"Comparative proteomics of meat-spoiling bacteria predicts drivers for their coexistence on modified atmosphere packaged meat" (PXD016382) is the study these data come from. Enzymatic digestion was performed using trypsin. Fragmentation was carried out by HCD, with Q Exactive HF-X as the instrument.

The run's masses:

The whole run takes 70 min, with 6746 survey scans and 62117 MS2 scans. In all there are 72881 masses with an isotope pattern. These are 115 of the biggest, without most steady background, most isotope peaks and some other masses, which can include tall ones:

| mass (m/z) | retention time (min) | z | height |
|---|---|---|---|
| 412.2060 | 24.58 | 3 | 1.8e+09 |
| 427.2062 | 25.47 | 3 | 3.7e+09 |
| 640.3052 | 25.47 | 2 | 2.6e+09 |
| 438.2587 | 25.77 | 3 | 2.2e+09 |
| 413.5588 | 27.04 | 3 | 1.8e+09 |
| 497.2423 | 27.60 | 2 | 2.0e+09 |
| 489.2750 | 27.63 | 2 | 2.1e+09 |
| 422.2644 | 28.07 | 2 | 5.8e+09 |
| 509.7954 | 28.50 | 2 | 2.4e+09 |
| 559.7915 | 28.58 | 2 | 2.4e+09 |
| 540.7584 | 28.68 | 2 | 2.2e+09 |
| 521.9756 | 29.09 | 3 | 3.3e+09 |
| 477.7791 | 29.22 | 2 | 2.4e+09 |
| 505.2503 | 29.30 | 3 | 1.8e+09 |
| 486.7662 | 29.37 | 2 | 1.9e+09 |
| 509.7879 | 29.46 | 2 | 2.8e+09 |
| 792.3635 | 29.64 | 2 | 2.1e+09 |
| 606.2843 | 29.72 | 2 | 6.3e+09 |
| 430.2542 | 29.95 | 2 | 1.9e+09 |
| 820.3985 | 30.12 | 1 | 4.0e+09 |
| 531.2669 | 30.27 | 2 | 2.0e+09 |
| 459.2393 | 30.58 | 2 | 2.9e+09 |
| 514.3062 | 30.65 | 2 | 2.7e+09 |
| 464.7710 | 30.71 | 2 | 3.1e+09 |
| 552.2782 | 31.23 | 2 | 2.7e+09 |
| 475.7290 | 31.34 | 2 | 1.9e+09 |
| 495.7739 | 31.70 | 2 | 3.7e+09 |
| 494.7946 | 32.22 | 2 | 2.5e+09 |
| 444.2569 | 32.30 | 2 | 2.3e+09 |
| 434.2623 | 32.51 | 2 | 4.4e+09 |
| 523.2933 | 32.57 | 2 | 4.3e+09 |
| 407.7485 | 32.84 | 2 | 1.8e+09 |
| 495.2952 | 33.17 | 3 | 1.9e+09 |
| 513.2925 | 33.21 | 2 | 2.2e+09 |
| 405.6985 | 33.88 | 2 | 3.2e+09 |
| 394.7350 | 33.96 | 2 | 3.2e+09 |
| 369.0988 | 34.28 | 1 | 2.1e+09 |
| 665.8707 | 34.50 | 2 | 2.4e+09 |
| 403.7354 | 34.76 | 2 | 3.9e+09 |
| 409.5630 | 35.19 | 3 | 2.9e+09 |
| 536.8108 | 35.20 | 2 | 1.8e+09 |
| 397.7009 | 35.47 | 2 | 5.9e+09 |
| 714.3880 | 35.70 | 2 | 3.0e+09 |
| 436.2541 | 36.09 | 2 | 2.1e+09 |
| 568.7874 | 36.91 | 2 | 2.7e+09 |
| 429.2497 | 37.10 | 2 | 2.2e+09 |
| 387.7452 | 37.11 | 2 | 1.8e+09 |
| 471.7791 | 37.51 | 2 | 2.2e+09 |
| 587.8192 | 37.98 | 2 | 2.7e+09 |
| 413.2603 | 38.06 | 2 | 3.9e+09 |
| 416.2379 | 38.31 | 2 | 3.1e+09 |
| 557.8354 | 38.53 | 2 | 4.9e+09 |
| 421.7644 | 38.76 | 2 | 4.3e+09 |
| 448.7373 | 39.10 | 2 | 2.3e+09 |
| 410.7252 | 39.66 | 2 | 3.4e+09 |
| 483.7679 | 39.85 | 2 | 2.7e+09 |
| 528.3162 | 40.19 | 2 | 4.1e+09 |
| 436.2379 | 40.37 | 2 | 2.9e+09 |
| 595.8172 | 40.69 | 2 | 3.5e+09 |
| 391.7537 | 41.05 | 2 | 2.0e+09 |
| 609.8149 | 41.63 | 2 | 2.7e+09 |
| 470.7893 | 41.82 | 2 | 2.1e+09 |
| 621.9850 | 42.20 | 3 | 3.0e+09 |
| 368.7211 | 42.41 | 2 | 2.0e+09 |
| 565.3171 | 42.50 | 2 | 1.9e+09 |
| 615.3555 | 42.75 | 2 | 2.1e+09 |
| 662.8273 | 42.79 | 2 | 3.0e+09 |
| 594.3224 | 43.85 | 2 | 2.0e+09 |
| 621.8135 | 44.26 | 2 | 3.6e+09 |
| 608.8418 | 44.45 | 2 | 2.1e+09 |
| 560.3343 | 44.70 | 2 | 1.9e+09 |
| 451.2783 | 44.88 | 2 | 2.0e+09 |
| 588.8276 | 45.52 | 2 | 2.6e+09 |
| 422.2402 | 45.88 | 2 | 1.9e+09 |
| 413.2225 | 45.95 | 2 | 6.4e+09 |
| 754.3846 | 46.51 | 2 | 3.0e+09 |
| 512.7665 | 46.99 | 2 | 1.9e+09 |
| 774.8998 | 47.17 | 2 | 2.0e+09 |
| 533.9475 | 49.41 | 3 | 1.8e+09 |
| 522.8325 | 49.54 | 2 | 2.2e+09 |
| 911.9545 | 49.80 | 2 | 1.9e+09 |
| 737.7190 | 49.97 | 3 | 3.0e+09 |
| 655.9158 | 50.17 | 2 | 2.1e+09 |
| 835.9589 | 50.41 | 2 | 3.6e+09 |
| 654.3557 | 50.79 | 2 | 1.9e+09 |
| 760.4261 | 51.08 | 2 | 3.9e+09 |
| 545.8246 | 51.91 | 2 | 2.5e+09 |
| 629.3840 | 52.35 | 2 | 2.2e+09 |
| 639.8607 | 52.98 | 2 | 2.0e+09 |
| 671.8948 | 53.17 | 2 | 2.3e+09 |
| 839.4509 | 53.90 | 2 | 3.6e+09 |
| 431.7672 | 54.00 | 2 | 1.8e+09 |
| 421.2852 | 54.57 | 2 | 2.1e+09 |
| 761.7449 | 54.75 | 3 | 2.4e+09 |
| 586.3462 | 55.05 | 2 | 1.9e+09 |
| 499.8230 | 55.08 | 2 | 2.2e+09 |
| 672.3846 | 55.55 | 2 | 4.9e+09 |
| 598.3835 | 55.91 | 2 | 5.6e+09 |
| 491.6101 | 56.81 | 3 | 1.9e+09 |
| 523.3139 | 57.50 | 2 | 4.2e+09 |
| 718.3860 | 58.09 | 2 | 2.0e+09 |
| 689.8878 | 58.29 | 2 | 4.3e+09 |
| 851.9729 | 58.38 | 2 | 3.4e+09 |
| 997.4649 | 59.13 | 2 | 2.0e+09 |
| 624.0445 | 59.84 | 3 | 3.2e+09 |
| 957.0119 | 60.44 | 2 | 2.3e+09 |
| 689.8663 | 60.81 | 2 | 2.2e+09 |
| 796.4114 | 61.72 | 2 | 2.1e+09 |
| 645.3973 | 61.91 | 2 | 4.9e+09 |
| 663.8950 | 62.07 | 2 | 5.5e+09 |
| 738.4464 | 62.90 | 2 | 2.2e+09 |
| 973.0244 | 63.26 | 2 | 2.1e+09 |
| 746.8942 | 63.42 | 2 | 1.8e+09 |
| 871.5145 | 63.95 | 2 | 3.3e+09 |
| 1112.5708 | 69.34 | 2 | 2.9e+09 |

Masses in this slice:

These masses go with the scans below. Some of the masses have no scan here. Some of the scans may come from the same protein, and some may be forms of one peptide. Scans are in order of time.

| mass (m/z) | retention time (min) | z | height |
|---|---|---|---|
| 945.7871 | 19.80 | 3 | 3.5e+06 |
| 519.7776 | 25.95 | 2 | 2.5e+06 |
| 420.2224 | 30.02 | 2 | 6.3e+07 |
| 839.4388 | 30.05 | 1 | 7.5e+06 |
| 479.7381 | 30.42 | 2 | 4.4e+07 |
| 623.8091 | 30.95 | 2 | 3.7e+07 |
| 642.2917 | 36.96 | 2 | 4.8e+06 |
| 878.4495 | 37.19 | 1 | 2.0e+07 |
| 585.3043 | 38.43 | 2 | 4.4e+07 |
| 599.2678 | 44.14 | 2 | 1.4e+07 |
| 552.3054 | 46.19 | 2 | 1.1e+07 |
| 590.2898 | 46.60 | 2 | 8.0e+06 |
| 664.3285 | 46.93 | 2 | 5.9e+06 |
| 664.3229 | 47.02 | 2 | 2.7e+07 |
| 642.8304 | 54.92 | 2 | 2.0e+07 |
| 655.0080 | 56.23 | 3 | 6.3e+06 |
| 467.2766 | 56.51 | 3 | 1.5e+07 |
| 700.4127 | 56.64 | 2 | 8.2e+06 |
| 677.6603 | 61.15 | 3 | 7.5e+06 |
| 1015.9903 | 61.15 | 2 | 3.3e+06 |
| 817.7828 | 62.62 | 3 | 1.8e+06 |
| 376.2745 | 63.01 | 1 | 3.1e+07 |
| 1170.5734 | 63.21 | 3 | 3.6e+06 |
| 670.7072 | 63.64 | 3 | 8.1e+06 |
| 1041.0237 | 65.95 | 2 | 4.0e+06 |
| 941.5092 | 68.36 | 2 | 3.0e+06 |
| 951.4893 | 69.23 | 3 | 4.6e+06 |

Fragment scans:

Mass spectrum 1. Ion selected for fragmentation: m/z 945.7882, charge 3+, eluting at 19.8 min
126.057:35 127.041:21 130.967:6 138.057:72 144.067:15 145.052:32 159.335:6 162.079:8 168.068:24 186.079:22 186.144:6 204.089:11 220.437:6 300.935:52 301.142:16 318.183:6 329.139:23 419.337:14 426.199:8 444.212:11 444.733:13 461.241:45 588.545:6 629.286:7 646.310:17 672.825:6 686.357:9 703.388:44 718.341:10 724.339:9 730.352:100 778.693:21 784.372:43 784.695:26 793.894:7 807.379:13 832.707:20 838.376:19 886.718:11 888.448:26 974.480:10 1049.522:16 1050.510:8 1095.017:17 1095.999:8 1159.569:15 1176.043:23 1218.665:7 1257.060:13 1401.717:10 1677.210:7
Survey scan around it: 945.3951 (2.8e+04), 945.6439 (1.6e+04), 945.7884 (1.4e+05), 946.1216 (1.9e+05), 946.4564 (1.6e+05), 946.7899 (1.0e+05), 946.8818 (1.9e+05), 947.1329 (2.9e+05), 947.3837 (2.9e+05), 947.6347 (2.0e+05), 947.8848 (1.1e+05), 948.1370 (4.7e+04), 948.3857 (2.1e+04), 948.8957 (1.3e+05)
Sequence: not identified

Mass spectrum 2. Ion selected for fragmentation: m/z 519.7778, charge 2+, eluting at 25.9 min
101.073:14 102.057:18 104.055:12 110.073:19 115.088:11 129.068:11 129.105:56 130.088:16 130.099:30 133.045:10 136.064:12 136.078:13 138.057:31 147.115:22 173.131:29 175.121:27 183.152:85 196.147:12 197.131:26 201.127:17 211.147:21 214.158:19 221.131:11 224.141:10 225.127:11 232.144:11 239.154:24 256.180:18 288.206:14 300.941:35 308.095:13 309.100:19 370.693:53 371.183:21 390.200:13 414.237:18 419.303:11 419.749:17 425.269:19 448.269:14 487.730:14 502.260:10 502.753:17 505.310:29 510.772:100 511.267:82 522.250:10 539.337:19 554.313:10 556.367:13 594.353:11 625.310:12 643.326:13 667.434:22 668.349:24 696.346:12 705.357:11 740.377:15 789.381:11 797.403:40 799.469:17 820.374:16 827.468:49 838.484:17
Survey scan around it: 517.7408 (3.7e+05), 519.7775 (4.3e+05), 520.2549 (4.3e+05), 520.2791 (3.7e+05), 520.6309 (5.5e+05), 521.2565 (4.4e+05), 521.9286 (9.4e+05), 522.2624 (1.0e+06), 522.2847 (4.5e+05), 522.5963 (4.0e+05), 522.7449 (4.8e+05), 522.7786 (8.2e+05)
Sequence: QLENEHLR [near certain, 99%]
Peak labels: 175.121 (y1); 288.206 (y2); 425.269 (y3); 554.313 (y4); 797.403 (y6); 390.200 (y6-H2O++); 224.141 (b2-H2O); 225.127 (b2-NH3); 101.073 (a1); 214.158 (a2); 510.772 (p-H2O++); 511.267 (p-NH3++); 102.057 (immonium E); 110.073 (immonium H)

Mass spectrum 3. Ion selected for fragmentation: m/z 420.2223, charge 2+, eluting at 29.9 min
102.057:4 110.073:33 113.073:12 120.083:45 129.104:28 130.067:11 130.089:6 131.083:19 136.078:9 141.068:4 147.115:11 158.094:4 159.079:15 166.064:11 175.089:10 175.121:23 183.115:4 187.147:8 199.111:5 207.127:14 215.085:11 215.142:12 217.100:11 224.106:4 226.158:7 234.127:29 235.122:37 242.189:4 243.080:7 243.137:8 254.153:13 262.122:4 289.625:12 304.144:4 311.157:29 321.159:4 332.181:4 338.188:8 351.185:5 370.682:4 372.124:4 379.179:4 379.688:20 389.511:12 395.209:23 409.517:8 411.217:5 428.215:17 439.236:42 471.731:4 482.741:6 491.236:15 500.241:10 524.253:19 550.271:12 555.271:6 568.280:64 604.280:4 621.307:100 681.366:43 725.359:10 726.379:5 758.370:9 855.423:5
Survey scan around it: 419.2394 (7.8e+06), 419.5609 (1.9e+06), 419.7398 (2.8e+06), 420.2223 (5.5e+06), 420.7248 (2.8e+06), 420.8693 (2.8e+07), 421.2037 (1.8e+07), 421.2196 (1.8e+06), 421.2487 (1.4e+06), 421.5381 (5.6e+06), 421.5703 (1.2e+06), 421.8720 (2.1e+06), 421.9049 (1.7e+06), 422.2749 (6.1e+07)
Sequence: GTLETYR [near certain, 99%]
Peak labels: 175.121 (y1); 338.188 (y2); 439.236 (y3); 568.280 (y4); 681.366 (y5); 159.079 (b2); 158.094 (y1-NH3); 321.159 (y2-NH3); 550.271 (y4-H2O); 332.181 (y5-H2O++); 141.068 (b2-H2O); 254.153 (b3-H2O); 131.083 (a2); 411.217 (p-H2O++); 102.057 (immonium E); 136.078 (immonium Y)

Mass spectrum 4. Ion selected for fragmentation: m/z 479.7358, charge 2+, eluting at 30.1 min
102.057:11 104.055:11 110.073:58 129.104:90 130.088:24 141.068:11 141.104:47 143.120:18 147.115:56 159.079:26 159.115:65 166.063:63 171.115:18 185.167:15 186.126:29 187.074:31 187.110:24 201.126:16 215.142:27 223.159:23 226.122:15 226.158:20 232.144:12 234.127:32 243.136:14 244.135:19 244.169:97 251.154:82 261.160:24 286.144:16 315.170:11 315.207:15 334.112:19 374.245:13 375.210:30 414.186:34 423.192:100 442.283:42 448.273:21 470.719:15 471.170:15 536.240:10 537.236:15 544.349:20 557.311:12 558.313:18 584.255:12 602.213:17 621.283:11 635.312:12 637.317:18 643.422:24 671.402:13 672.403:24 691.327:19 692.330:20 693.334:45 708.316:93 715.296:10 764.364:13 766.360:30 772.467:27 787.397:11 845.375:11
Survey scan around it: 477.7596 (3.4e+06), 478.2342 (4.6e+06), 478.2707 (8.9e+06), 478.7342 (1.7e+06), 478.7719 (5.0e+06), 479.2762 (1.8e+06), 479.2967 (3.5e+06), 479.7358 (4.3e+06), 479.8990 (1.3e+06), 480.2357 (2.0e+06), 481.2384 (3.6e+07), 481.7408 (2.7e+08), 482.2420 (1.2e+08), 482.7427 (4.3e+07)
Sequence: IHSMDMPK [near certain, 99%]
Peak labels: 147.115 (y1); 244.169 (y2); 375.210 (y3); 621.283 (y5); 708.316 (y6); 845.375 (y7); 423.192 (y7++); 251.154 (b2); 584.255 (b5); 715.296 (b6); 129.104 (y1-H2O); 130.088 (y1-NH3); 226.158 (y2-H2O); 414.186 (y7-H2O++); 223.159 (a2); 334.112 (int(SMD)); 471.170 (int(HSMD)); 104.055 (immonium M); 110.073 (immonium H)

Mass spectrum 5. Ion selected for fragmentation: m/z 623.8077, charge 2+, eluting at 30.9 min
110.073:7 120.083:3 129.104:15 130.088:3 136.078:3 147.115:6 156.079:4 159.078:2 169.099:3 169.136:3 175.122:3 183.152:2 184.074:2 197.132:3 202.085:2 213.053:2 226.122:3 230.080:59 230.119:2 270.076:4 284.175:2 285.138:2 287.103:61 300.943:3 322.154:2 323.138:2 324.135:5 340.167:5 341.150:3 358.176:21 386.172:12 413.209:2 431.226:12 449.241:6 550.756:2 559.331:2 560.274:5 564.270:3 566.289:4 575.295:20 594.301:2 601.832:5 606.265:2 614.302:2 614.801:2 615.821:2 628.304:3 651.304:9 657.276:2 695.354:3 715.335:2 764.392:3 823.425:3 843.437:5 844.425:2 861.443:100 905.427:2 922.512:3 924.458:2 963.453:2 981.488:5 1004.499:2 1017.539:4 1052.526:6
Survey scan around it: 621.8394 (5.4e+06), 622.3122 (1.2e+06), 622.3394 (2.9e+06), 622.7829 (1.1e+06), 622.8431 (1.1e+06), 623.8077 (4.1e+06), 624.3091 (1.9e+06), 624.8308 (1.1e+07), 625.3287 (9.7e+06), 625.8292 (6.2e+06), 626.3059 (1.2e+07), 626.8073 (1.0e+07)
Sequence: NDGVPLSDSQSK [near certain, 99%]
Peak labels: 147.115 (y1); 449.241 (y4); 564.270 (y5); 651.304 (y6); 764.392 (y7); 861.443 (y8); 431.226 (y8++); 1017.539 (y10); 230.080 (b2); 287.103 (b3); 386.172 (b4); 129.104 (y1-H2O); 130.088 (y1-NH3); 843.437 (y8-H2O); 213.053 (b2-NH3); 270.076 (b3-NH3); 202.085 (a2); 358.176 (a4); 614.801 (p-H2O++); 169.136 (int(VP-CO)); 197.132 (int(VP)); 413.209 (int(PLSD)); 628.304 (int(PLSDSQ))

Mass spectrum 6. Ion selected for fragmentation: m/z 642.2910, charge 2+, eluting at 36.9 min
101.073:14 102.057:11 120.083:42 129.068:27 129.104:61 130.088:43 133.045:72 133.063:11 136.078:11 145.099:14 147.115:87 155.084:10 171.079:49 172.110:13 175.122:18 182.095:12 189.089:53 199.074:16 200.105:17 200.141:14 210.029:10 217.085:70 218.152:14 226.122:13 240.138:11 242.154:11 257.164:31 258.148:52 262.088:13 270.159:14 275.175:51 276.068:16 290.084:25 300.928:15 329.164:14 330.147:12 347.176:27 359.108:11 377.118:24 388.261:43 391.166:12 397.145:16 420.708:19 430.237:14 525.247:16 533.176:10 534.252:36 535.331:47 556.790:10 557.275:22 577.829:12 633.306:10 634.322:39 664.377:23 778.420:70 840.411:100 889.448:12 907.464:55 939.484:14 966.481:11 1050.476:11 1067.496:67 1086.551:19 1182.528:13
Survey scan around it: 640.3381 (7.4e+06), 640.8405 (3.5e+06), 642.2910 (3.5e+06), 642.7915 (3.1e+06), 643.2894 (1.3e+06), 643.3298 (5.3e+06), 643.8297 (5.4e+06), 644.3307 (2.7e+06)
Sequence: TDC(cam)ENEFLQK [near certain, 99%]
Peak labels: 147.115 (y1); 275.175 (y2); 388.261 (y3); 535.331 (y4); 664.377 (y5); 778.420 (y6); 907.464 (y7); 1067.496 (y8); 534.252 (y8++); 1182.528 (y9); 217.085 (b2); 377.118 (b3); 129.104 (y1-H2O); 130.088 (y1-NH3); 257.164 (y2-H2O); 258.148 (y2-NH3); 889.448 (y7-H2O); 1050.476 (y8-NH3); 525.247 (y8-H2O++); 199.074 (b2-H2O); 359.108 (b3-H2O); 189.089 (a2); 242.154 (int(LQ)); 262.088 (int(C(cam)E-CO)); 276.068 (int(DC(cam))); 290.084 (int(C(cam)E)); 391.166 (int(NEF)); 533.176 (int(C(cam)ENE)); 101.073 (immonium Q); 102.057 (immonium E); 120.083 (immonium F); 133.045 (immonium C(cam))

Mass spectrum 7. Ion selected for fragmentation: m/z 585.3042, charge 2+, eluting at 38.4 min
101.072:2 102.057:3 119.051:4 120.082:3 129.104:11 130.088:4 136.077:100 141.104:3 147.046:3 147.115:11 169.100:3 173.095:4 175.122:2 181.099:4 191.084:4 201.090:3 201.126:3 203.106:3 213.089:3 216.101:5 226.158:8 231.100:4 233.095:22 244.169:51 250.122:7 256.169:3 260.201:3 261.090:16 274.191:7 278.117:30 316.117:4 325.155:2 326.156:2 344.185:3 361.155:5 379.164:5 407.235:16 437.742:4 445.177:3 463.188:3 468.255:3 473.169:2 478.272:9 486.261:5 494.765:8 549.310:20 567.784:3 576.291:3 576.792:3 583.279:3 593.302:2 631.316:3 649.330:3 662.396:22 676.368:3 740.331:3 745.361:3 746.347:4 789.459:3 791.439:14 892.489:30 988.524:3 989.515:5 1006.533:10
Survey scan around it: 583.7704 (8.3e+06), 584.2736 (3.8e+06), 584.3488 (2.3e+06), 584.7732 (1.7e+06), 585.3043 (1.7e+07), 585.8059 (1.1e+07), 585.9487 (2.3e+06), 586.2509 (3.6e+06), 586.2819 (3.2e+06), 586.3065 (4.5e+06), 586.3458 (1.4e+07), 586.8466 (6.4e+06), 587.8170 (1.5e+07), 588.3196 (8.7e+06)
Sequence: YNTELAAYPK [near certain, 99%]
Peak labels: 147.115 (y1); 244.169 (y2); 407.235 (y3); 478.272 (y4); 549.310 (y5); 662.396 (y6); 791.439 (y7); 892.489 (y8); 1006.533 (y9); 278.117 (b2); 379.164 (b3); 129.104 (y1-H2O); 130.088 (y1-NH3); 226.158 (y2-H2O); 437.742 (y8-H2O++); 988.524 (y9-H2O); 989.515 (y9-NH3); 494.765 (y9-H2O++); 261.090 (b2-NH3); 361.155 (b3-H2O); 745.361 (b7-H2O); 746.347 (b7-NH3); 250.122 (a2); 576.792 (p-NH3++); 203.106 (int(TE-CO)); 213.089 (int(TE-H2O)); 216.101 (int(NT)); 231.100 (int(TE)); 256.169 (int(LAA)); 344.185 (int(TEL)); 102.057 (immonium E); 136.077 (immonium Y)

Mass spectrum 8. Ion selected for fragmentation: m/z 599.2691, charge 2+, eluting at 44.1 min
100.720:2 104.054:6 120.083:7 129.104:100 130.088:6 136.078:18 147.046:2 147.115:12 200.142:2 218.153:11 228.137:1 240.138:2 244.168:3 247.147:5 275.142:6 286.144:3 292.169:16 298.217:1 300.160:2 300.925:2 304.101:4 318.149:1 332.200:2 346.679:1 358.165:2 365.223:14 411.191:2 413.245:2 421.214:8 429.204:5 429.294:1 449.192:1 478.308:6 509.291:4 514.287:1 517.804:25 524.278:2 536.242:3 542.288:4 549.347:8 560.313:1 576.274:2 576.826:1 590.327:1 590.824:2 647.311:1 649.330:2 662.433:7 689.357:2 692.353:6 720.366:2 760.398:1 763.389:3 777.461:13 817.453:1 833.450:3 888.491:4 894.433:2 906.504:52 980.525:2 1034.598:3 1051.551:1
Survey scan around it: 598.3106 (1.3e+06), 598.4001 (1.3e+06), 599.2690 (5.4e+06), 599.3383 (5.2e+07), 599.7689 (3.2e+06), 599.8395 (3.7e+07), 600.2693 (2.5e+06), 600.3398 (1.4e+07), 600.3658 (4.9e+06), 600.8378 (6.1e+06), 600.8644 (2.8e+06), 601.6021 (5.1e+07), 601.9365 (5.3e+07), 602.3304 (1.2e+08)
Sequence: DGMMAPGYMPK [very likely, 90%]
Peak labels: 147.115 (y1); 244.168 (y2); 692.353 (y6); 346.679 (y6++); 763.389 (y7); 894.433 (y8); 304.101 (b3); 129.104 (y1-H2O); 130.088 (y1-NH3); 104.054 (immonium M); 136.078 (immonium Y)
Probable co-eluting peptide: YKEDIALFAK (2+, m/z 599.34): 218.153 (y2); 292.169 (b2); 365.223 (y3); 421.214 (b3); 478.308 (y4); 536.242 (b4); 549.347 (y5); 649.330 (b5); 662.433 (y6); 720.366 (b6); 777.461 (y7); 833.450 (b7); 906.504 (y8); 980.525 (b8); 1034.598 (y9)

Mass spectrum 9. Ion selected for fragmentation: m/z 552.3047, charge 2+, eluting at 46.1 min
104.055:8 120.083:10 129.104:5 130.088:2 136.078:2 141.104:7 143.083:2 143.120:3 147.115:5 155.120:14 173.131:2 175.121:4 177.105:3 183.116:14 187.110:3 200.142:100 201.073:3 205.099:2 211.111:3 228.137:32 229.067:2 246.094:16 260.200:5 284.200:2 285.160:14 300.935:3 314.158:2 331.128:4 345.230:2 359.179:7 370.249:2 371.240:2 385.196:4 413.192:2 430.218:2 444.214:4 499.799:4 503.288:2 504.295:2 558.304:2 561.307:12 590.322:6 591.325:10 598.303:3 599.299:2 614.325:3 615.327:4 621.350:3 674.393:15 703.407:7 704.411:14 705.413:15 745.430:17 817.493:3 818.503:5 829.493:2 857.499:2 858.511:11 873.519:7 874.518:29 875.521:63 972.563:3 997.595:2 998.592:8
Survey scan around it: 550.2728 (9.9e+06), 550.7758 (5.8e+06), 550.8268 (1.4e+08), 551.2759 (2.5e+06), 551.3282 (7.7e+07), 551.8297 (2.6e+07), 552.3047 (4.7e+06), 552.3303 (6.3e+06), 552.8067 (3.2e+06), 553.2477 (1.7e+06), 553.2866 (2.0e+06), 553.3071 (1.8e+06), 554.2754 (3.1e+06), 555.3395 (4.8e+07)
Sequence: MNLAISEAVR [near certain, 99%]
Peak labels: 175.121 (y1); 345.230 (y3); 561.307 (y5); 674.393 (y6); 745.430 (y7); 858.511 (y8); 972.563 (y9); 246.094 (b2); 359.179 (b3); 430.218 (b4); 229.067 (b2-NH3); 413.192 (b4-NH3); 104.055 (immonium M)
Probable co-eluting peptide: NIGIISNEIK (2+, m/z 550.83): 147.115 (y1); 228.137 (b2); 260.200 (y2); 285.160 (b3); 503.288 (y4); 590.322 (y5); 703.407 (y6); 873.519 (y8)

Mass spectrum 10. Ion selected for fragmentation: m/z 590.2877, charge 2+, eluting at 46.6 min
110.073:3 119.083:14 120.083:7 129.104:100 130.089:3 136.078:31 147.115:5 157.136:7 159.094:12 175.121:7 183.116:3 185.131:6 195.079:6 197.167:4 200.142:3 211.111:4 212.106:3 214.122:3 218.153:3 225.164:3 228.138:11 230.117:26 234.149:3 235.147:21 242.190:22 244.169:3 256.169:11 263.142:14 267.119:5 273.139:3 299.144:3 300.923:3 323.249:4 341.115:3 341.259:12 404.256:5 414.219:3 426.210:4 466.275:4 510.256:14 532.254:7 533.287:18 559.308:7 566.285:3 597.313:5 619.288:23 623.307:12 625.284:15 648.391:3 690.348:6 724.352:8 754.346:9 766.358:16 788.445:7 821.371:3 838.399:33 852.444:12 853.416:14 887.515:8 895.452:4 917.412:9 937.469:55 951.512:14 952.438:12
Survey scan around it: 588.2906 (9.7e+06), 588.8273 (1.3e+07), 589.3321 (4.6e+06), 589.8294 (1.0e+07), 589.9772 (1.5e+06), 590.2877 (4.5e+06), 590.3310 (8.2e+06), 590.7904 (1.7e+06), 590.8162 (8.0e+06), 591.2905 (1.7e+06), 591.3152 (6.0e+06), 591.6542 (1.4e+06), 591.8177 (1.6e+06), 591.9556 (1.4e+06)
Sequence: LNWFSGGNER [very likely, 90%]
Peak labels: 175.121 (y1); 532.254 (y5); 619.288 (y6); 766.358 (y7); 952.438 (y8); 228.138 (b2); 414.219 (b3); 211.111 (b2-NH3); 200.142 (a2); 120.083 (immonium F); 159.094 (immonium W)
Probable co-eluting peptide: LKVNVDMFGR (2+, m/z 589.83): 242.190 (b2); 341.259 (b3); 510.256 (y4); 625.284 (y5); 724.352 (y6); 838.399 (y7); 937.469 (y8)

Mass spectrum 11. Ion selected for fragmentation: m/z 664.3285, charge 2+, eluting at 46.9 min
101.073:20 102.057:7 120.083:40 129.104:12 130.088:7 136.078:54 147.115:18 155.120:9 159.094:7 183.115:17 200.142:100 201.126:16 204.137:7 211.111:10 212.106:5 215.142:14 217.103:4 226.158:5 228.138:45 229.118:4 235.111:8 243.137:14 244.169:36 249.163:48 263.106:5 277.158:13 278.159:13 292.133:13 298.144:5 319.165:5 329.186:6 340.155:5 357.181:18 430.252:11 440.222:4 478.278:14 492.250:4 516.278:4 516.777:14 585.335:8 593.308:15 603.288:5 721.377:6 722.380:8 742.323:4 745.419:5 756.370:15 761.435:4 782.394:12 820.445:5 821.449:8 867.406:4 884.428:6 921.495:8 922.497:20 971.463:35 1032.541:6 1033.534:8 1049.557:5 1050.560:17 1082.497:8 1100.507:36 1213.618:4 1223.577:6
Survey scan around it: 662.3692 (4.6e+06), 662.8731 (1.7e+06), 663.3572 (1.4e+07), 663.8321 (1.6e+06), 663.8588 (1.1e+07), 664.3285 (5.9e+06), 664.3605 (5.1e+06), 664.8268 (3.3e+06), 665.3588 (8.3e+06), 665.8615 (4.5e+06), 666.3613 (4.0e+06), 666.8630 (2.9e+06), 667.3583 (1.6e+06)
Sequence: NLESQYDSLMK [very likely, 90%]
Peak labels: 147.115 (y1); 278.159 (y2); 478.278 (y4); 593.308 (y5); 756.370 (y6); 884.428 (y7); 971.463 (y8); 1100.507 (y9); 228.138 (b2); 357.181 (b3); 129.104 (y1-H2O); 130.088 (y1-NH3); 867.406 (y7-NH3); 1082.497 (y9-H2O); 211.111 (b2-NH3); 340.155 (b3-NH3); 200.142 (a2); 329.186 (a3); 183.115 (int(SL-H2O)); 201.126 (int(SL)); 215.142 (int(LE-CO)); 243.137 (int(LE)); 292.133 (int(QY)); 101.073 (immonium Q); 102.057 (immonium E); 136.078 (immonium Y)

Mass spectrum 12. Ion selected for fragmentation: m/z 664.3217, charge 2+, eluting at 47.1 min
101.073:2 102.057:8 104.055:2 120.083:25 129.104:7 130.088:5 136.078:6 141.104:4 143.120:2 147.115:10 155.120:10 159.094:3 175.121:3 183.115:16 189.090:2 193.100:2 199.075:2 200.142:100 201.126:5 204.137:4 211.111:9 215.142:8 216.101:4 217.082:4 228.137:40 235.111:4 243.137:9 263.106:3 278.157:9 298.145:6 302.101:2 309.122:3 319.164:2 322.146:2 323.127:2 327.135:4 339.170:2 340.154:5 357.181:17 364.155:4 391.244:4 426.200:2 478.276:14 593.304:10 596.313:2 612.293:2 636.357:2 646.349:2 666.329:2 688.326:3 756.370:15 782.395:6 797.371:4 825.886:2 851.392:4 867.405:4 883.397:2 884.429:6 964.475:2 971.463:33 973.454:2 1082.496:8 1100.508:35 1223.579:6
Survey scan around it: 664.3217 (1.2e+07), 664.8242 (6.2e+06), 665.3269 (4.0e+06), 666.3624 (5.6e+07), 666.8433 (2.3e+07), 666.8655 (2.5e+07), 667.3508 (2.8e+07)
The same precursor as scan 11 and at about the same time. Recurring here: scan 11's y1, y2, y4, y5, y6, y7, y8 and y9.
Sequence: NLESQYDSLMK [near certain, 99%]
Peak labels: 147.115 (y1); 278.157 (y2); 391.244 (y3); 478.276 (y4); 593.304 (y5); 756.370 (y6); 884.429 (y7); 971.463 (y8); 1100.508 (y9); 228.137 (b2); 357.181 (b3); 129.104 (y1-H2O); 130.088 (y1-NH3); 867.405 (y7-NH3); 1082.496 (y9-H2O); 211.111 (b2-NH3); 339.170 (b3-H2O); 340.154 (b3-NH3); 426.200 (b4-H2O); 200.142 (a2); 183.115 (int(SL-H2O)); 201.126 (int(SL)); 215.142 (int(LE-CO)); 216.101 (int(SQ)); 243.137 (int(LE)); 101.073 (immonium Q); 102.057 (immonium E); 104.055 (immonium M); 136.078 (immonium Y)

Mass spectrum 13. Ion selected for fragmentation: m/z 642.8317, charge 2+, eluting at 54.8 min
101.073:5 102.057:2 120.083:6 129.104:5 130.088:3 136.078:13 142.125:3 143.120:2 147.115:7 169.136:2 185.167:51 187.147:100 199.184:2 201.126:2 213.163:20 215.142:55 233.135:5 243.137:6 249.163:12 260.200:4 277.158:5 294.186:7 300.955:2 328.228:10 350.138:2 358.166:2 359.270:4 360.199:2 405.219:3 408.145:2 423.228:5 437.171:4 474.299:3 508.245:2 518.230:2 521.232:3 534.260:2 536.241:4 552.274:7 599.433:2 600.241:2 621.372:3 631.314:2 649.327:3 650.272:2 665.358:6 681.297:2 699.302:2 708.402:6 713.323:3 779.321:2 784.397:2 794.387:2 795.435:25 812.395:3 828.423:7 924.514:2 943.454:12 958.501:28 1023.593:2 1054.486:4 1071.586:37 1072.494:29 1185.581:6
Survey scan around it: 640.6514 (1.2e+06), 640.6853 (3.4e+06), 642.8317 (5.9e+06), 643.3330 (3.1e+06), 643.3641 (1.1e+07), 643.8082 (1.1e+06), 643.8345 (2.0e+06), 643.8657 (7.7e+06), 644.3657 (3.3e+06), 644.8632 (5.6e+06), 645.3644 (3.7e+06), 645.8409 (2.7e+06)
Sequence: VLEDYLEEFK [near certain, 99%]
Peak labels: 147.115 (y1); 294.186 (y2); 423.228 (y3); 552.274 (y4); 665.358 (y5); 828.423 (y6); 943.454 (y7); 1072.494 (y8); 1185.581 (y9); 213.163 (b2); 129.104 (y1-H2O); 130.088 (y1-NH3); 277.158 (y2-NH3); 405.219 (y3-H2O); 534.260 (y4-H2O); 1054.486 (y8-H2O); 185.167 (a2); 358.166 (int(LED)); 408.145 (int(EDY)); 521.232 (int(LEDY)); 102.057 (immonium E); 120.083 (immonium F); 136.078 (immonium Y)

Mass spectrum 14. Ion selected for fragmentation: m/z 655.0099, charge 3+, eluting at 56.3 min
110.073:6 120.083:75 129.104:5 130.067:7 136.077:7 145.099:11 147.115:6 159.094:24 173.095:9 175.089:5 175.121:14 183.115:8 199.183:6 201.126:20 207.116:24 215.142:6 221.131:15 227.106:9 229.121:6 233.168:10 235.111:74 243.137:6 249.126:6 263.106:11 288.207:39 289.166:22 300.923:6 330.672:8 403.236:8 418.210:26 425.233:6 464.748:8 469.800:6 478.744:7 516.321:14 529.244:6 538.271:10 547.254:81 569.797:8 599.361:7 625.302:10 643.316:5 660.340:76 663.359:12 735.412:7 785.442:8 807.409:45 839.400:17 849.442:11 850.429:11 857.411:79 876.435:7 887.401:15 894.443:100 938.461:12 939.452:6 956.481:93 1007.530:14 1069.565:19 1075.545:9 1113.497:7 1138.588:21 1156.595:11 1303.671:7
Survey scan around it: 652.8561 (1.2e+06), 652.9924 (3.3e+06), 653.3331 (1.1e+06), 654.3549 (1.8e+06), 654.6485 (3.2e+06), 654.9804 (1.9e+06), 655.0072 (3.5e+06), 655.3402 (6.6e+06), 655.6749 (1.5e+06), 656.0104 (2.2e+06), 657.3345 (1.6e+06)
Sequence: EVLRDEDVISFIEENR [very likely, 90%]
Peak labels: 175.121 (y1); 289.166 (y2); 418.210 (y3); 547.254 (y4); 660.340 (y5); 330.672 (y5++); 807.409 (y6); 894.443 (y7); 1007.530 (y8); 229.121 (b2); 857.411 (b7); 956.481 (b8); 478.744 (b8++); 1069.565 (b9); 1156.595 (b10); 1303.671 (b11); 529.244 (y4-H2O); 643.316 (y5-NH3); 876.435 (y7-H2O); 839.400 (b7-H2O); 938.461 (b8-H2O); 939.452 (b8-NH3); 1138.588 (b10-H2O); 569.797 (b10-H2O++); 201.126 (a2); 207.116 (int(SF-CO)); 215.142 (int(IE-CO)); 235.111 (int(SF)); 243.137 (int(IE)); 120.083 (immonium F)

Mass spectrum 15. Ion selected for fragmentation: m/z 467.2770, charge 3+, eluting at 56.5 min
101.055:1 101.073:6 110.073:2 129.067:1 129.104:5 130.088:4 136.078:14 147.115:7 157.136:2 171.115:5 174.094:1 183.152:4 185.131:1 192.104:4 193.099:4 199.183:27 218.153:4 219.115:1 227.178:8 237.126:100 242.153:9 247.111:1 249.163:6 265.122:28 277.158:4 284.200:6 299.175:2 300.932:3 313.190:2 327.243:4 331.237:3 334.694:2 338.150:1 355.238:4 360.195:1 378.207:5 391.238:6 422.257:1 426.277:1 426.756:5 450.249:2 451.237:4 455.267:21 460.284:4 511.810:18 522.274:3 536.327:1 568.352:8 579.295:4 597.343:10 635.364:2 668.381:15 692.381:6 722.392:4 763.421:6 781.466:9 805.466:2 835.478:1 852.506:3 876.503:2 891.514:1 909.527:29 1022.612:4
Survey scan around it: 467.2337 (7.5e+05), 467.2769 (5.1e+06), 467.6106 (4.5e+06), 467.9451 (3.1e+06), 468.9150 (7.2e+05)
Sequence: TYLLGALAHELAK [near certain, 99%]
Peak labels: 147.115 (y1); 218.153 (y2); 331.237 (y3); 460.284 (y4); 597.343 (y5); 299.175 (y5++); 668.381 (y6); 334.694 (y6++); 781.466 (y7); 391.238 (y7++); 852.506 (y8); 426.756 (y8++); 909.527 (y9); 455.267 (y9++); 1022.612 (y10); 511.810 (y10++); 568.352 (y11++); 265.122 (b2); 378.207 (b3); 129.104 (y1-H2O); 130.088 (y1-NH3); 835.478 (y8-NH3); 891.514 (y9-H2O); 247.111 (b2-H2O); 360.195 (b3-H2O); 237.126 (a2); 101.073 (int(GA-CO)); 129.067 (int(GA)); 157.136 (int(AL-CO)); 171.115 (int(LG)); 185.131 (int(AL)); 199.183 (int(LL-CO)); 227.178 (int(LL)); 242.153 (int(LGA)); 249.163 (int(YL-CO)); 277.158 (int(YL)); 284.200 (int(LLG)); 313.190 (int(GALA)); 338.150 (int(AHE)); 355.238 (int(LLGA)); 451.237 (int(LAHE)); 110.073 (immonium H); 136.078 (immonium Y)

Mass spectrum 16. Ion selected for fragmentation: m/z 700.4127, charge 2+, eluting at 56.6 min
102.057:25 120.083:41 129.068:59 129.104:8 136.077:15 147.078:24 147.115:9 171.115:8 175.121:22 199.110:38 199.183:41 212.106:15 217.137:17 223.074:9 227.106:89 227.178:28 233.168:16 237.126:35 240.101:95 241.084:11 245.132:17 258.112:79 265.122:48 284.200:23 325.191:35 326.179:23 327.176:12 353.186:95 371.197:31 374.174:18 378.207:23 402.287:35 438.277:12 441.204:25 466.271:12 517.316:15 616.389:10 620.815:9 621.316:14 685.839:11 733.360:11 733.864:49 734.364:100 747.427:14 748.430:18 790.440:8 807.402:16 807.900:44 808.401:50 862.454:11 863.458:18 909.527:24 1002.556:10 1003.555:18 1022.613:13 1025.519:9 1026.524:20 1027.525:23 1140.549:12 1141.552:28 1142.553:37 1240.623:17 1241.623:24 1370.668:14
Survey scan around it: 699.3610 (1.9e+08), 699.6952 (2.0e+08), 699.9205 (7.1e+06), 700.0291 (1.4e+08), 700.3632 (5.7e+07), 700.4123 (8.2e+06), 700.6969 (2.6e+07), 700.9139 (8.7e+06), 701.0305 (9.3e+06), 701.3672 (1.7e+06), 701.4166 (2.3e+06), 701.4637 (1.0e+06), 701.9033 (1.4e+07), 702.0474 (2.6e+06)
Same neutral mass as scan 15, at another charge and at about the same time. The peaks in common include that scan's b2, b3, y1, y9 and y10.
Sequence: TYLLGALAHELAK [very likely, 90%]
Peak labels: 147.115 (y1); 909.527 (y9); 1022.613 (y10); 265.122 (b2); 378.207 (b3); 129.104 (y1-H2O); 326.179 (y6-NH3++); 237.126 (a2); 102.057 (immonium E); 136.077 (immonium Y)
Probable co-eluting peptide: EQLIFPEVDYDMVDKVR (3+, m/z 699.36): 175.121 (y1); 258.112 (b2); 371.197 (b3); 402.287 (y3); 517.316 (y4); 616.389 (y5); 747.427 (y6); 862.454 (y7); 1025.519 (y8); 1140.549 (y9)

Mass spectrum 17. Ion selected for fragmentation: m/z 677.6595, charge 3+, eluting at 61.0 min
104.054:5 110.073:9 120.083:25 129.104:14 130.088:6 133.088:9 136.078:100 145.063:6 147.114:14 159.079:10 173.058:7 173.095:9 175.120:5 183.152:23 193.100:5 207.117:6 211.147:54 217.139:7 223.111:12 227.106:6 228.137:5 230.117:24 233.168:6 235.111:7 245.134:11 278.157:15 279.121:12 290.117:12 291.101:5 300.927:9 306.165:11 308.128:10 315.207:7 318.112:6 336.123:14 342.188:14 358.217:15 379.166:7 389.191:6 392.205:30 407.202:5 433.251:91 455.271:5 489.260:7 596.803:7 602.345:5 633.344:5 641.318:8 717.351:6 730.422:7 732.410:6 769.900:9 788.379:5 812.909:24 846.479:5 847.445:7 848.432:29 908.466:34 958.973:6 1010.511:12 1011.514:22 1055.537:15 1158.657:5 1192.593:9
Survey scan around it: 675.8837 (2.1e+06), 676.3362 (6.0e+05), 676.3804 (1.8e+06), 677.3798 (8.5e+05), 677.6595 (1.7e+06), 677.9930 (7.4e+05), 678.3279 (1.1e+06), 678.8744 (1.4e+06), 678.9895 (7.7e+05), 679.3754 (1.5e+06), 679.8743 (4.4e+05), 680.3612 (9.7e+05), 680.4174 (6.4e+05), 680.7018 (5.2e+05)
Sequence: N(deam)GYASTLMHFPSFAVEMK [very likely, 95%]
Peak labels: 147.114 (y1); 278.157 (y2); 407.202 (y3); 908.466 (y8); 1055.537 (y9); 1192.593 (y10); 596.803 (y10++); 812.909 (y14++); 848.432 (y15++); 173.058 (b2); 336.123 (b3); 129.104 (y1-H2O); 130.088 (y1-NH3); 389.191 (y3-H2O); 318.112 (b3-H2O); 145.063 (a2); 308.128 (a3); 379.166 (int(GYAS)); 104.054 (immonium M); 110.073 (immonium H); 120.083 (immonium F); 136.078 (immonium Y)

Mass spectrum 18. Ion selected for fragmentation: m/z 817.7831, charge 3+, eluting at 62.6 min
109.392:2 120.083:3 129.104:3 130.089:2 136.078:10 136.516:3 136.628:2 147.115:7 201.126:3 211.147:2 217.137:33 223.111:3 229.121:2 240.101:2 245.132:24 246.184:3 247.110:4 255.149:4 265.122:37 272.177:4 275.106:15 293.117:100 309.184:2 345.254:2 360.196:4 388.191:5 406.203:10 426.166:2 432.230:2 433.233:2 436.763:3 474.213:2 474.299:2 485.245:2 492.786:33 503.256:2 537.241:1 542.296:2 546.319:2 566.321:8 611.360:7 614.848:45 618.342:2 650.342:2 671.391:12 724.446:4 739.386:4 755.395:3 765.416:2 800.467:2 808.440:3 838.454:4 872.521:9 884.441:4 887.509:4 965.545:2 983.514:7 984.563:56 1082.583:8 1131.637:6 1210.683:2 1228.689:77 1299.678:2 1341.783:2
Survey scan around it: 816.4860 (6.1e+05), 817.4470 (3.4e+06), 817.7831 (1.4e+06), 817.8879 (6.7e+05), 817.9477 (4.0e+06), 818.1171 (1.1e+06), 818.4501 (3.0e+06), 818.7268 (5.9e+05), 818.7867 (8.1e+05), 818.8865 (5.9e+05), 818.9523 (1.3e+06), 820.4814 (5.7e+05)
Sequence: LFMNFHVIDVTYVPTTELIAK [toss-up, 60%]
Peak labels: 147.115 (y1); 872.521 (y8); 436.763 (y8++); 618.342 (y11++); 130.089 (y1-NH3); 201.126 (y2-NH3); 1299.678 (b11-H2O); 650.342 (b11-H2O++); 120.083 (immonium F); 136.078 (immonium Y)

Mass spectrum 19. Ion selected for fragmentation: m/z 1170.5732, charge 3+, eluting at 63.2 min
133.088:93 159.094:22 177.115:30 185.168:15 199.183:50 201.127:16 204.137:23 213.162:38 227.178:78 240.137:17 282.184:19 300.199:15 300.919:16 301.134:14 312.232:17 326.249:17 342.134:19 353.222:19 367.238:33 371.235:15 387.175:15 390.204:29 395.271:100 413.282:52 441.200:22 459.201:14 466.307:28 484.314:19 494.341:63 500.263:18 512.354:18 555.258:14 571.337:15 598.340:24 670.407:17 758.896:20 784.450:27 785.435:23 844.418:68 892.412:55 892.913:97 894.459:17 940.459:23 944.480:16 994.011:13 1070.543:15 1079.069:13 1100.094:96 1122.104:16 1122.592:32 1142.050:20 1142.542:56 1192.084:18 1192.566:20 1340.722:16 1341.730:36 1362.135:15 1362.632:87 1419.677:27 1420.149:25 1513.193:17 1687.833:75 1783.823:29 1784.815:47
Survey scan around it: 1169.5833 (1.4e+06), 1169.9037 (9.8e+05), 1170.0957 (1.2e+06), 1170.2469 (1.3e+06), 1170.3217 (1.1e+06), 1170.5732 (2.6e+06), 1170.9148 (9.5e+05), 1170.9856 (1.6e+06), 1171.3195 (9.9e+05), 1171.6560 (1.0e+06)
Sequence: no peptide assigned

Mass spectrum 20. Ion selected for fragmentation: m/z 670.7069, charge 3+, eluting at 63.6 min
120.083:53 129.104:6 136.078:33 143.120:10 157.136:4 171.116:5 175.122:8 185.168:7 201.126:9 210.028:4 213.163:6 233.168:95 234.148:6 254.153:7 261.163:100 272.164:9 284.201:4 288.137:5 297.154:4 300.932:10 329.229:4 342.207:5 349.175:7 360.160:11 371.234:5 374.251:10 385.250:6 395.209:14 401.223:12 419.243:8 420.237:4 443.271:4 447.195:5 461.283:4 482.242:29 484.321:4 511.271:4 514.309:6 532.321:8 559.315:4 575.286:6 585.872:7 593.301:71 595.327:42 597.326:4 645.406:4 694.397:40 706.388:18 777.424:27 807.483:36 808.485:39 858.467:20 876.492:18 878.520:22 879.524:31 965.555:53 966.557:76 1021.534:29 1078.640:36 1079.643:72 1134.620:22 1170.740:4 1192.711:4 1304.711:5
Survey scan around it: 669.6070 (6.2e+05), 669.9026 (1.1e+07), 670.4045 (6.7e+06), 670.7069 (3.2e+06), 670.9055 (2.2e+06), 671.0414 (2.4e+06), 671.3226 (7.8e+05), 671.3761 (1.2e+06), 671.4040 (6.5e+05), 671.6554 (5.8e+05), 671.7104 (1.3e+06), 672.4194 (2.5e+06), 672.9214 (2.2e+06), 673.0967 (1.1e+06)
Sequence: KTTLDLADYLVAIPFDSK [near certain, 99%]
Peak labels: 234.148 (y2); 349.175 (y3); 593.301 (y5); 297.154 (y5++); 706.388 (y6); 777.424 (y7); 876.492 (y8); 559.315 (b5); 858.467 (b8); 1021.534 (b9); 511.271 (b9++); 1134.620 (b10); 129.104 (y1-H2O); 575.286 (y5-H2O); 284.201 (int(LVA)); 342.207 (int(LDL)); 360.160 (int(PFD)); 447.195 (int(PFDS)); 120.083 (immonium F); 136.078 (immonium Y)

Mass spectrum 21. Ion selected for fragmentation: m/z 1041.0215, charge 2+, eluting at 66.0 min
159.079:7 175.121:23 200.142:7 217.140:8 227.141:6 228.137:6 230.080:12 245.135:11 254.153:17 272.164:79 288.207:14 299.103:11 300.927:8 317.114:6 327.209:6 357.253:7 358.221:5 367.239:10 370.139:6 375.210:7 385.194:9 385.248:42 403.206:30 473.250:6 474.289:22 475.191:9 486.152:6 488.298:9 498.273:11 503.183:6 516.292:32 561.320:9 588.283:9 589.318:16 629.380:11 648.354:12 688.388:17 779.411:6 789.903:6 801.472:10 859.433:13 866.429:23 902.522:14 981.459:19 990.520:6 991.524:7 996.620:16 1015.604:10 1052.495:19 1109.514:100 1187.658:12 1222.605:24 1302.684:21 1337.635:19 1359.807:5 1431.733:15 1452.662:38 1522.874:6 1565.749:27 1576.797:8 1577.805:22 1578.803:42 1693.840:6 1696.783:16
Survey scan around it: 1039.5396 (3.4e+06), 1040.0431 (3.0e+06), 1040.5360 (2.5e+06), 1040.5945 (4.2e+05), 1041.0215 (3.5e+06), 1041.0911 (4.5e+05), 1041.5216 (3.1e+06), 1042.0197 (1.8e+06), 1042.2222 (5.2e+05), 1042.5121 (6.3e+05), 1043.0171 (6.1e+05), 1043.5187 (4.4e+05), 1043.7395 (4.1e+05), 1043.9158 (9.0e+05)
Sequence: SAILMLDDIGADSMSSWIR [near certain, 99%]
Peak labels: 175.121 (y1); 288.207 (y2); 474.289 (y3); 561.320 (y4); 648.354 (y5); 866.429 (y7); 981.459 (y8); 1052.495 (y9); 1109.514 (y10); 1222.605 (y11); 1337.635 (y12); 1452.662 (y13); 1565.749 (y14); 1696.783 (y15); 159.079 (b2); 272.164 (b3); 385.248 (b4); 516.292 (b5); 629.380 (b6); 859.433 (b8); 254.153 (b3-H2O); 367.239 (b4-H2O); 357.253 (a4); 488.298 (a5); 217.140 (int(LM-CO)); 245.135 (int(LM)); 358.221 (int(ILM)); 473.250 (int(LMLD)); 475.191 (int(MLDD))

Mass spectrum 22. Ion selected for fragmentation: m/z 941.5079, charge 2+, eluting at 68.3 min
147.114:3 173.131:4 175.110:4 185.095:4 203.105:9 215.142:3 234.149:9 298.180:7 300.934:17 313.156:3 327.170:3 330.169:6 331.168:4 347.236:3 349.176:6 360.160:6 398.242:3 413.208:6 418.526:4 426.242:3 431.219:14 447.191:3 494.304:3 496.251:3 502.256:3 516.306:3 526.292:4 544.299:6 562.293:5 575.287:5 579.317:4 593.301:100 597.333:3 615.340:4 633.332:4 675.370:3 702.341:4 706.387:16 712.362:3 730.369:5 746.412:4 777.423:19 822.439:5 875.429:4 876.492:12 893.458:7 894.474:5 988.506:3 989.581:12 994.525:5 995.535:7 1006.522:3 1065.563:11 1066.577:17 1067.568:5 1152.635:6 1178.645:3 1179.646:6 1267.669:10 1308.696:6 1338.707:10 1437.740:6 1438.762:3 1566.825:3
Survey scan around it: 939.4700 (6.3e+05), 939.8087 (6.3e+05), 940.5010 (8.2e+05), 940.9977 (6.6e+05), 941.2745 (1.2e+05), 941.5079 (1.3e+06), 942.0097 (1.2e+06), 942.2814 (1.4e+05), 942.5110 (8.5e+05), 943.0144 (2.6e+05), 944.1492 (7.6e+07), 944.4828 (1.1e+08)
Against scan 20, this peptide measures about 128.10 Da lighter. Shared peaks include that scan's y2, y3, y5, y6, y7 and y8. Shifted by that mass: scan 20's b5 to 431.219 (b4 here), b8 to 730.369 (b7 here), b10 to 1006.522 (b9 here).
Sequence: TTLDLADYLVAIPFDSK [near certain, 99%]
Peak labels: 147.114 (y1); 234.149 (y2); 349.176 (y3); 496.251 (y4); 593.301 (y5); 706.387 (y6); 777.423 (y7); 876.492 (y8); 989.581 (y9); 1152.635 (y10); 1267.669 (y11); 1338.707 (y12); 1566.825 (y14); 203.105 (b2); 431.219 (b4); 544.299 (b5); 615.340 (b6); 730.369 (b7); 1006.522 (b9); 331.168 (y3-H2O); 575.287 (y5-H2O); 185.095 (b2-H2O); 298.180 (b3-H2O); 413.208 (b4-H2O); 526.292 (b5-H2O); 597.333 (b6-H2O); 712.362 (b7-H2O); 875.429 (b8-H2O); 988.506 (b9-H2O); 175.110 (a2); 516.306 (a5); 215.142 (int(TL)); 330.169 (int(TLD)); 360.160 (int(PFD)); 447.191 (int(PFDS))

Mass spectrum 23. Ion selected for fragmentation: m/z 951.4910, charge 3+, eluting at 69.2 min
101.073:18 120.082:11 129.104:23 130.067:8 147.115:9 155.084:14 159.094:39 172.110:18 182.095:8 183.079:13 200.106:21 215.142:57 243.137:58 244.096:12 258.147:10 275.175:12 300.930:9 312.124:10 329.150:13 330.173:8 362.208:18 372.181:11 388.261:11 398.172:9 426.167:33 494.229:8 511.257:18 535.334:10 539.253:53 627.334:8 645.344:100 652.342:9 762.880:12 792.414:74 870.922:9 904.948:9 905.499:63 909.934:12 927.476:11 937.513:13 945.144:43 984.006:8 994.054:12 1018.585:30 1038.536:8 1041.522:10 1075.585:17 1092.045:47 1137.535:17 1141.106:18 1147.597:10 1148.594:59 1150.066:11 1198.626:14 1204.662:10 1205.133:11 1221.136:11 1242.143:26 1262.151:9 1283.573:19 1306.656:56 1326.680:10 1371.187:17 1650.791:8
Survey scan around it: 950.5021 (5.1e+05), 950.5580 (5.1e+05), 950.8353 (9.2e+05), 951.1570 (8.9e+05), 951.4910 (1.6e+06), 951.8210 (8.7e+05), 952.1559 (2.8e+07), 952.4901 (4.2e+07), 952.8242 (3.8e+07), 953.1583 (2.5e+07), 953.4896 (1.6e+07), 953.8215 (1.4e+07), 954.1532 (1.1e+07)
Sequence: QAQ(deam)NIITDLLTDLKTDC(cam)ENEFLQK isolated at M+1 [very likely, 90%]
Peak labels: 147.115 (y1); 275.175 (y2); 388.261 (y3); 535.334 (y4); 1283.573 (y10); 762.880 (y12++); 870.922 (y14++); 984.006 (y16++); 1041.522 (y17++); 1092.045 (y18++); 1148.594 (y19++); 1205.133 (y20++); 1262.151 (y21++); 1326.680 (y22++); 200.106 (b2); 329.150 (b3); 129.104 (y1-H2O); 258.147 (y2-NH3); 182.095 (b2-H2O); 183.079 (b2-NH3); 312.124 (b3-NH3); 426.167 (b4-NH3); 539.253 (b5-NH3); 652.342 (b6-NH3); 1150.066 (b20-H2O++); 101.073 (a1); 172.110 (a2); 945.144 (p-H2O+++); 330.173 (int(ITD)); 120.082 (immonium F)

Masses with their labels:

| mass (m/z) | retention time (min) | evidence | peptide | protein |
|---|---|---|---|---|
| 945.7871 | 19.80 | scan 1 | no label | - |
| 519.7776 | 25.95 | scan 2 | QLENEHLR | dnaI |
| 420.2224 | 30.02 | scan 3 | GTLETYR | DUF3013 family protein (A0A2R8A0K2) |
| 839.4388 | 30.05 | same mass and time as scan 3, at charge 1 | GTLETYR | DUF3013 family protein (A0A2R8A0K2) |
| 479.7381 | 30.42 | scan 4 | IHSMDMPK | dnaI |
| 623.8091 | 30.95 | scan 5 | NDGVPLSDSQSK | Bacteriocin immunity protein (A0A7Z8G5J1) |
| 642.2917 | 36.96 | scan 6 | TDC(cam)ENEFLQK | Bacteriocin immunity protein (A0A7Z8G5J1) |
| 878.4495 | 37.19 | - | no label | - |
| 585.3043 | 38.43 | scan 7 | YNTELAAYPK | DUF3013 family protein (A0A2R8A0K2) |
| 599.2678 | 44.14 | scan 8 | DGMMAPGYMPK | dnaI |
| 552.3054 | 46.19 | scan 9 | MNLAISEAVR | Bacteriocin immunity protein (A0A7Z8G5J1) |
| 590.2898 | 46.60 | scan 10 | LNWFSGGNER | Bacteriocin immunity protein (A0A7Z8G5J1) |
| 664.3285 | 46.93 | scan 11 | NLESQYDSLMK | dnaI |
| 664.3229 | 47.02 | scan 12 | NLESQYDSLMK | dnaI |
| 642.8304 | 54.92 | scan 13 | VLEDYLEEFK | Bacteriocin immunity protein (A0A7Z8G5J1) |
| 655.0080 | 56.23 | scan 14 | EVLRDEDVISFIEENR | dnaI |
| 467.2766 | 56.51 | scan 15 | TYLLGALAHELAK | dnaI |
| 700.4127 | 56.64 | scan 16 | TYLLGALAHELAK | dnaI |
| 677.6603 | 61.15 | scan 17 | N(deam)GYASTLMHFPSFAVEMK | dnaI |
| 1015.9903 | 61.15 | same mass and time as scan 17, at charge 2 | N(deam)GYASTLMHFPSFAVEMK | dnaI |
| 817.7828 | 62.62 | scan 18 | LFMNFHVIDVTYVPTTELIAK (uncertain) | dnaI, if the peptide is right |
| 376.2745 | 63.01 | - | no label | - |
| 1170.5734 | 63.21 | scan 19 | no label | - |
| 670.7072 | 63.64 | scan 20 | KTTLDLADYLVAIPFDSK | DUF3013 family protein (A0A2R8A0K2) |
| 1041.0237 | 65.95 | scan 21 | SAILMLDDIGADSMSSWIR | dnaI |
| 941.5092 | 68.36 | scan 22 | TTLDLADYLVAIPFDSK | DUF3013 family protein (A0A2R8A0K2) |
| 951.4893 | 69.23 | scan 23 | QAQ(deam)NIITDLLTDLKTDC(cam)ENEFLQK isolated at M+1 | Bacteriocin immunity protein (A0A7Z8G5J1) |

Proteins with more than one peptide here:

- Scans 2, 4, 8, 11, 12, 14, 15, 16, 17 and 21: 8 peptides of Primosomal protein DnaI (dnaI, A0AAW8RCI9). These scans cover residues 16-42, 71-81, 112-119, 171-201, 219-237 and 265-272 of its 308 residues. Scan 18 may belong here too.
- Scans 3, 7, 20 and 22: 4 peptides of DUF3013 family protein (MX635_05715, A0A2R8A0K2). These scans cover residues 77-94, 143-149 and 154-163 of its 164 residues.
- Scans 5, 6, 9, 10, 13 and 23: 6 peptides of Bacteriocin immunity protein (CKN69_01045, A0A7Z8G5J1). These scans cover residues 4-13, 16-49 and 62-83 of its 98 residues.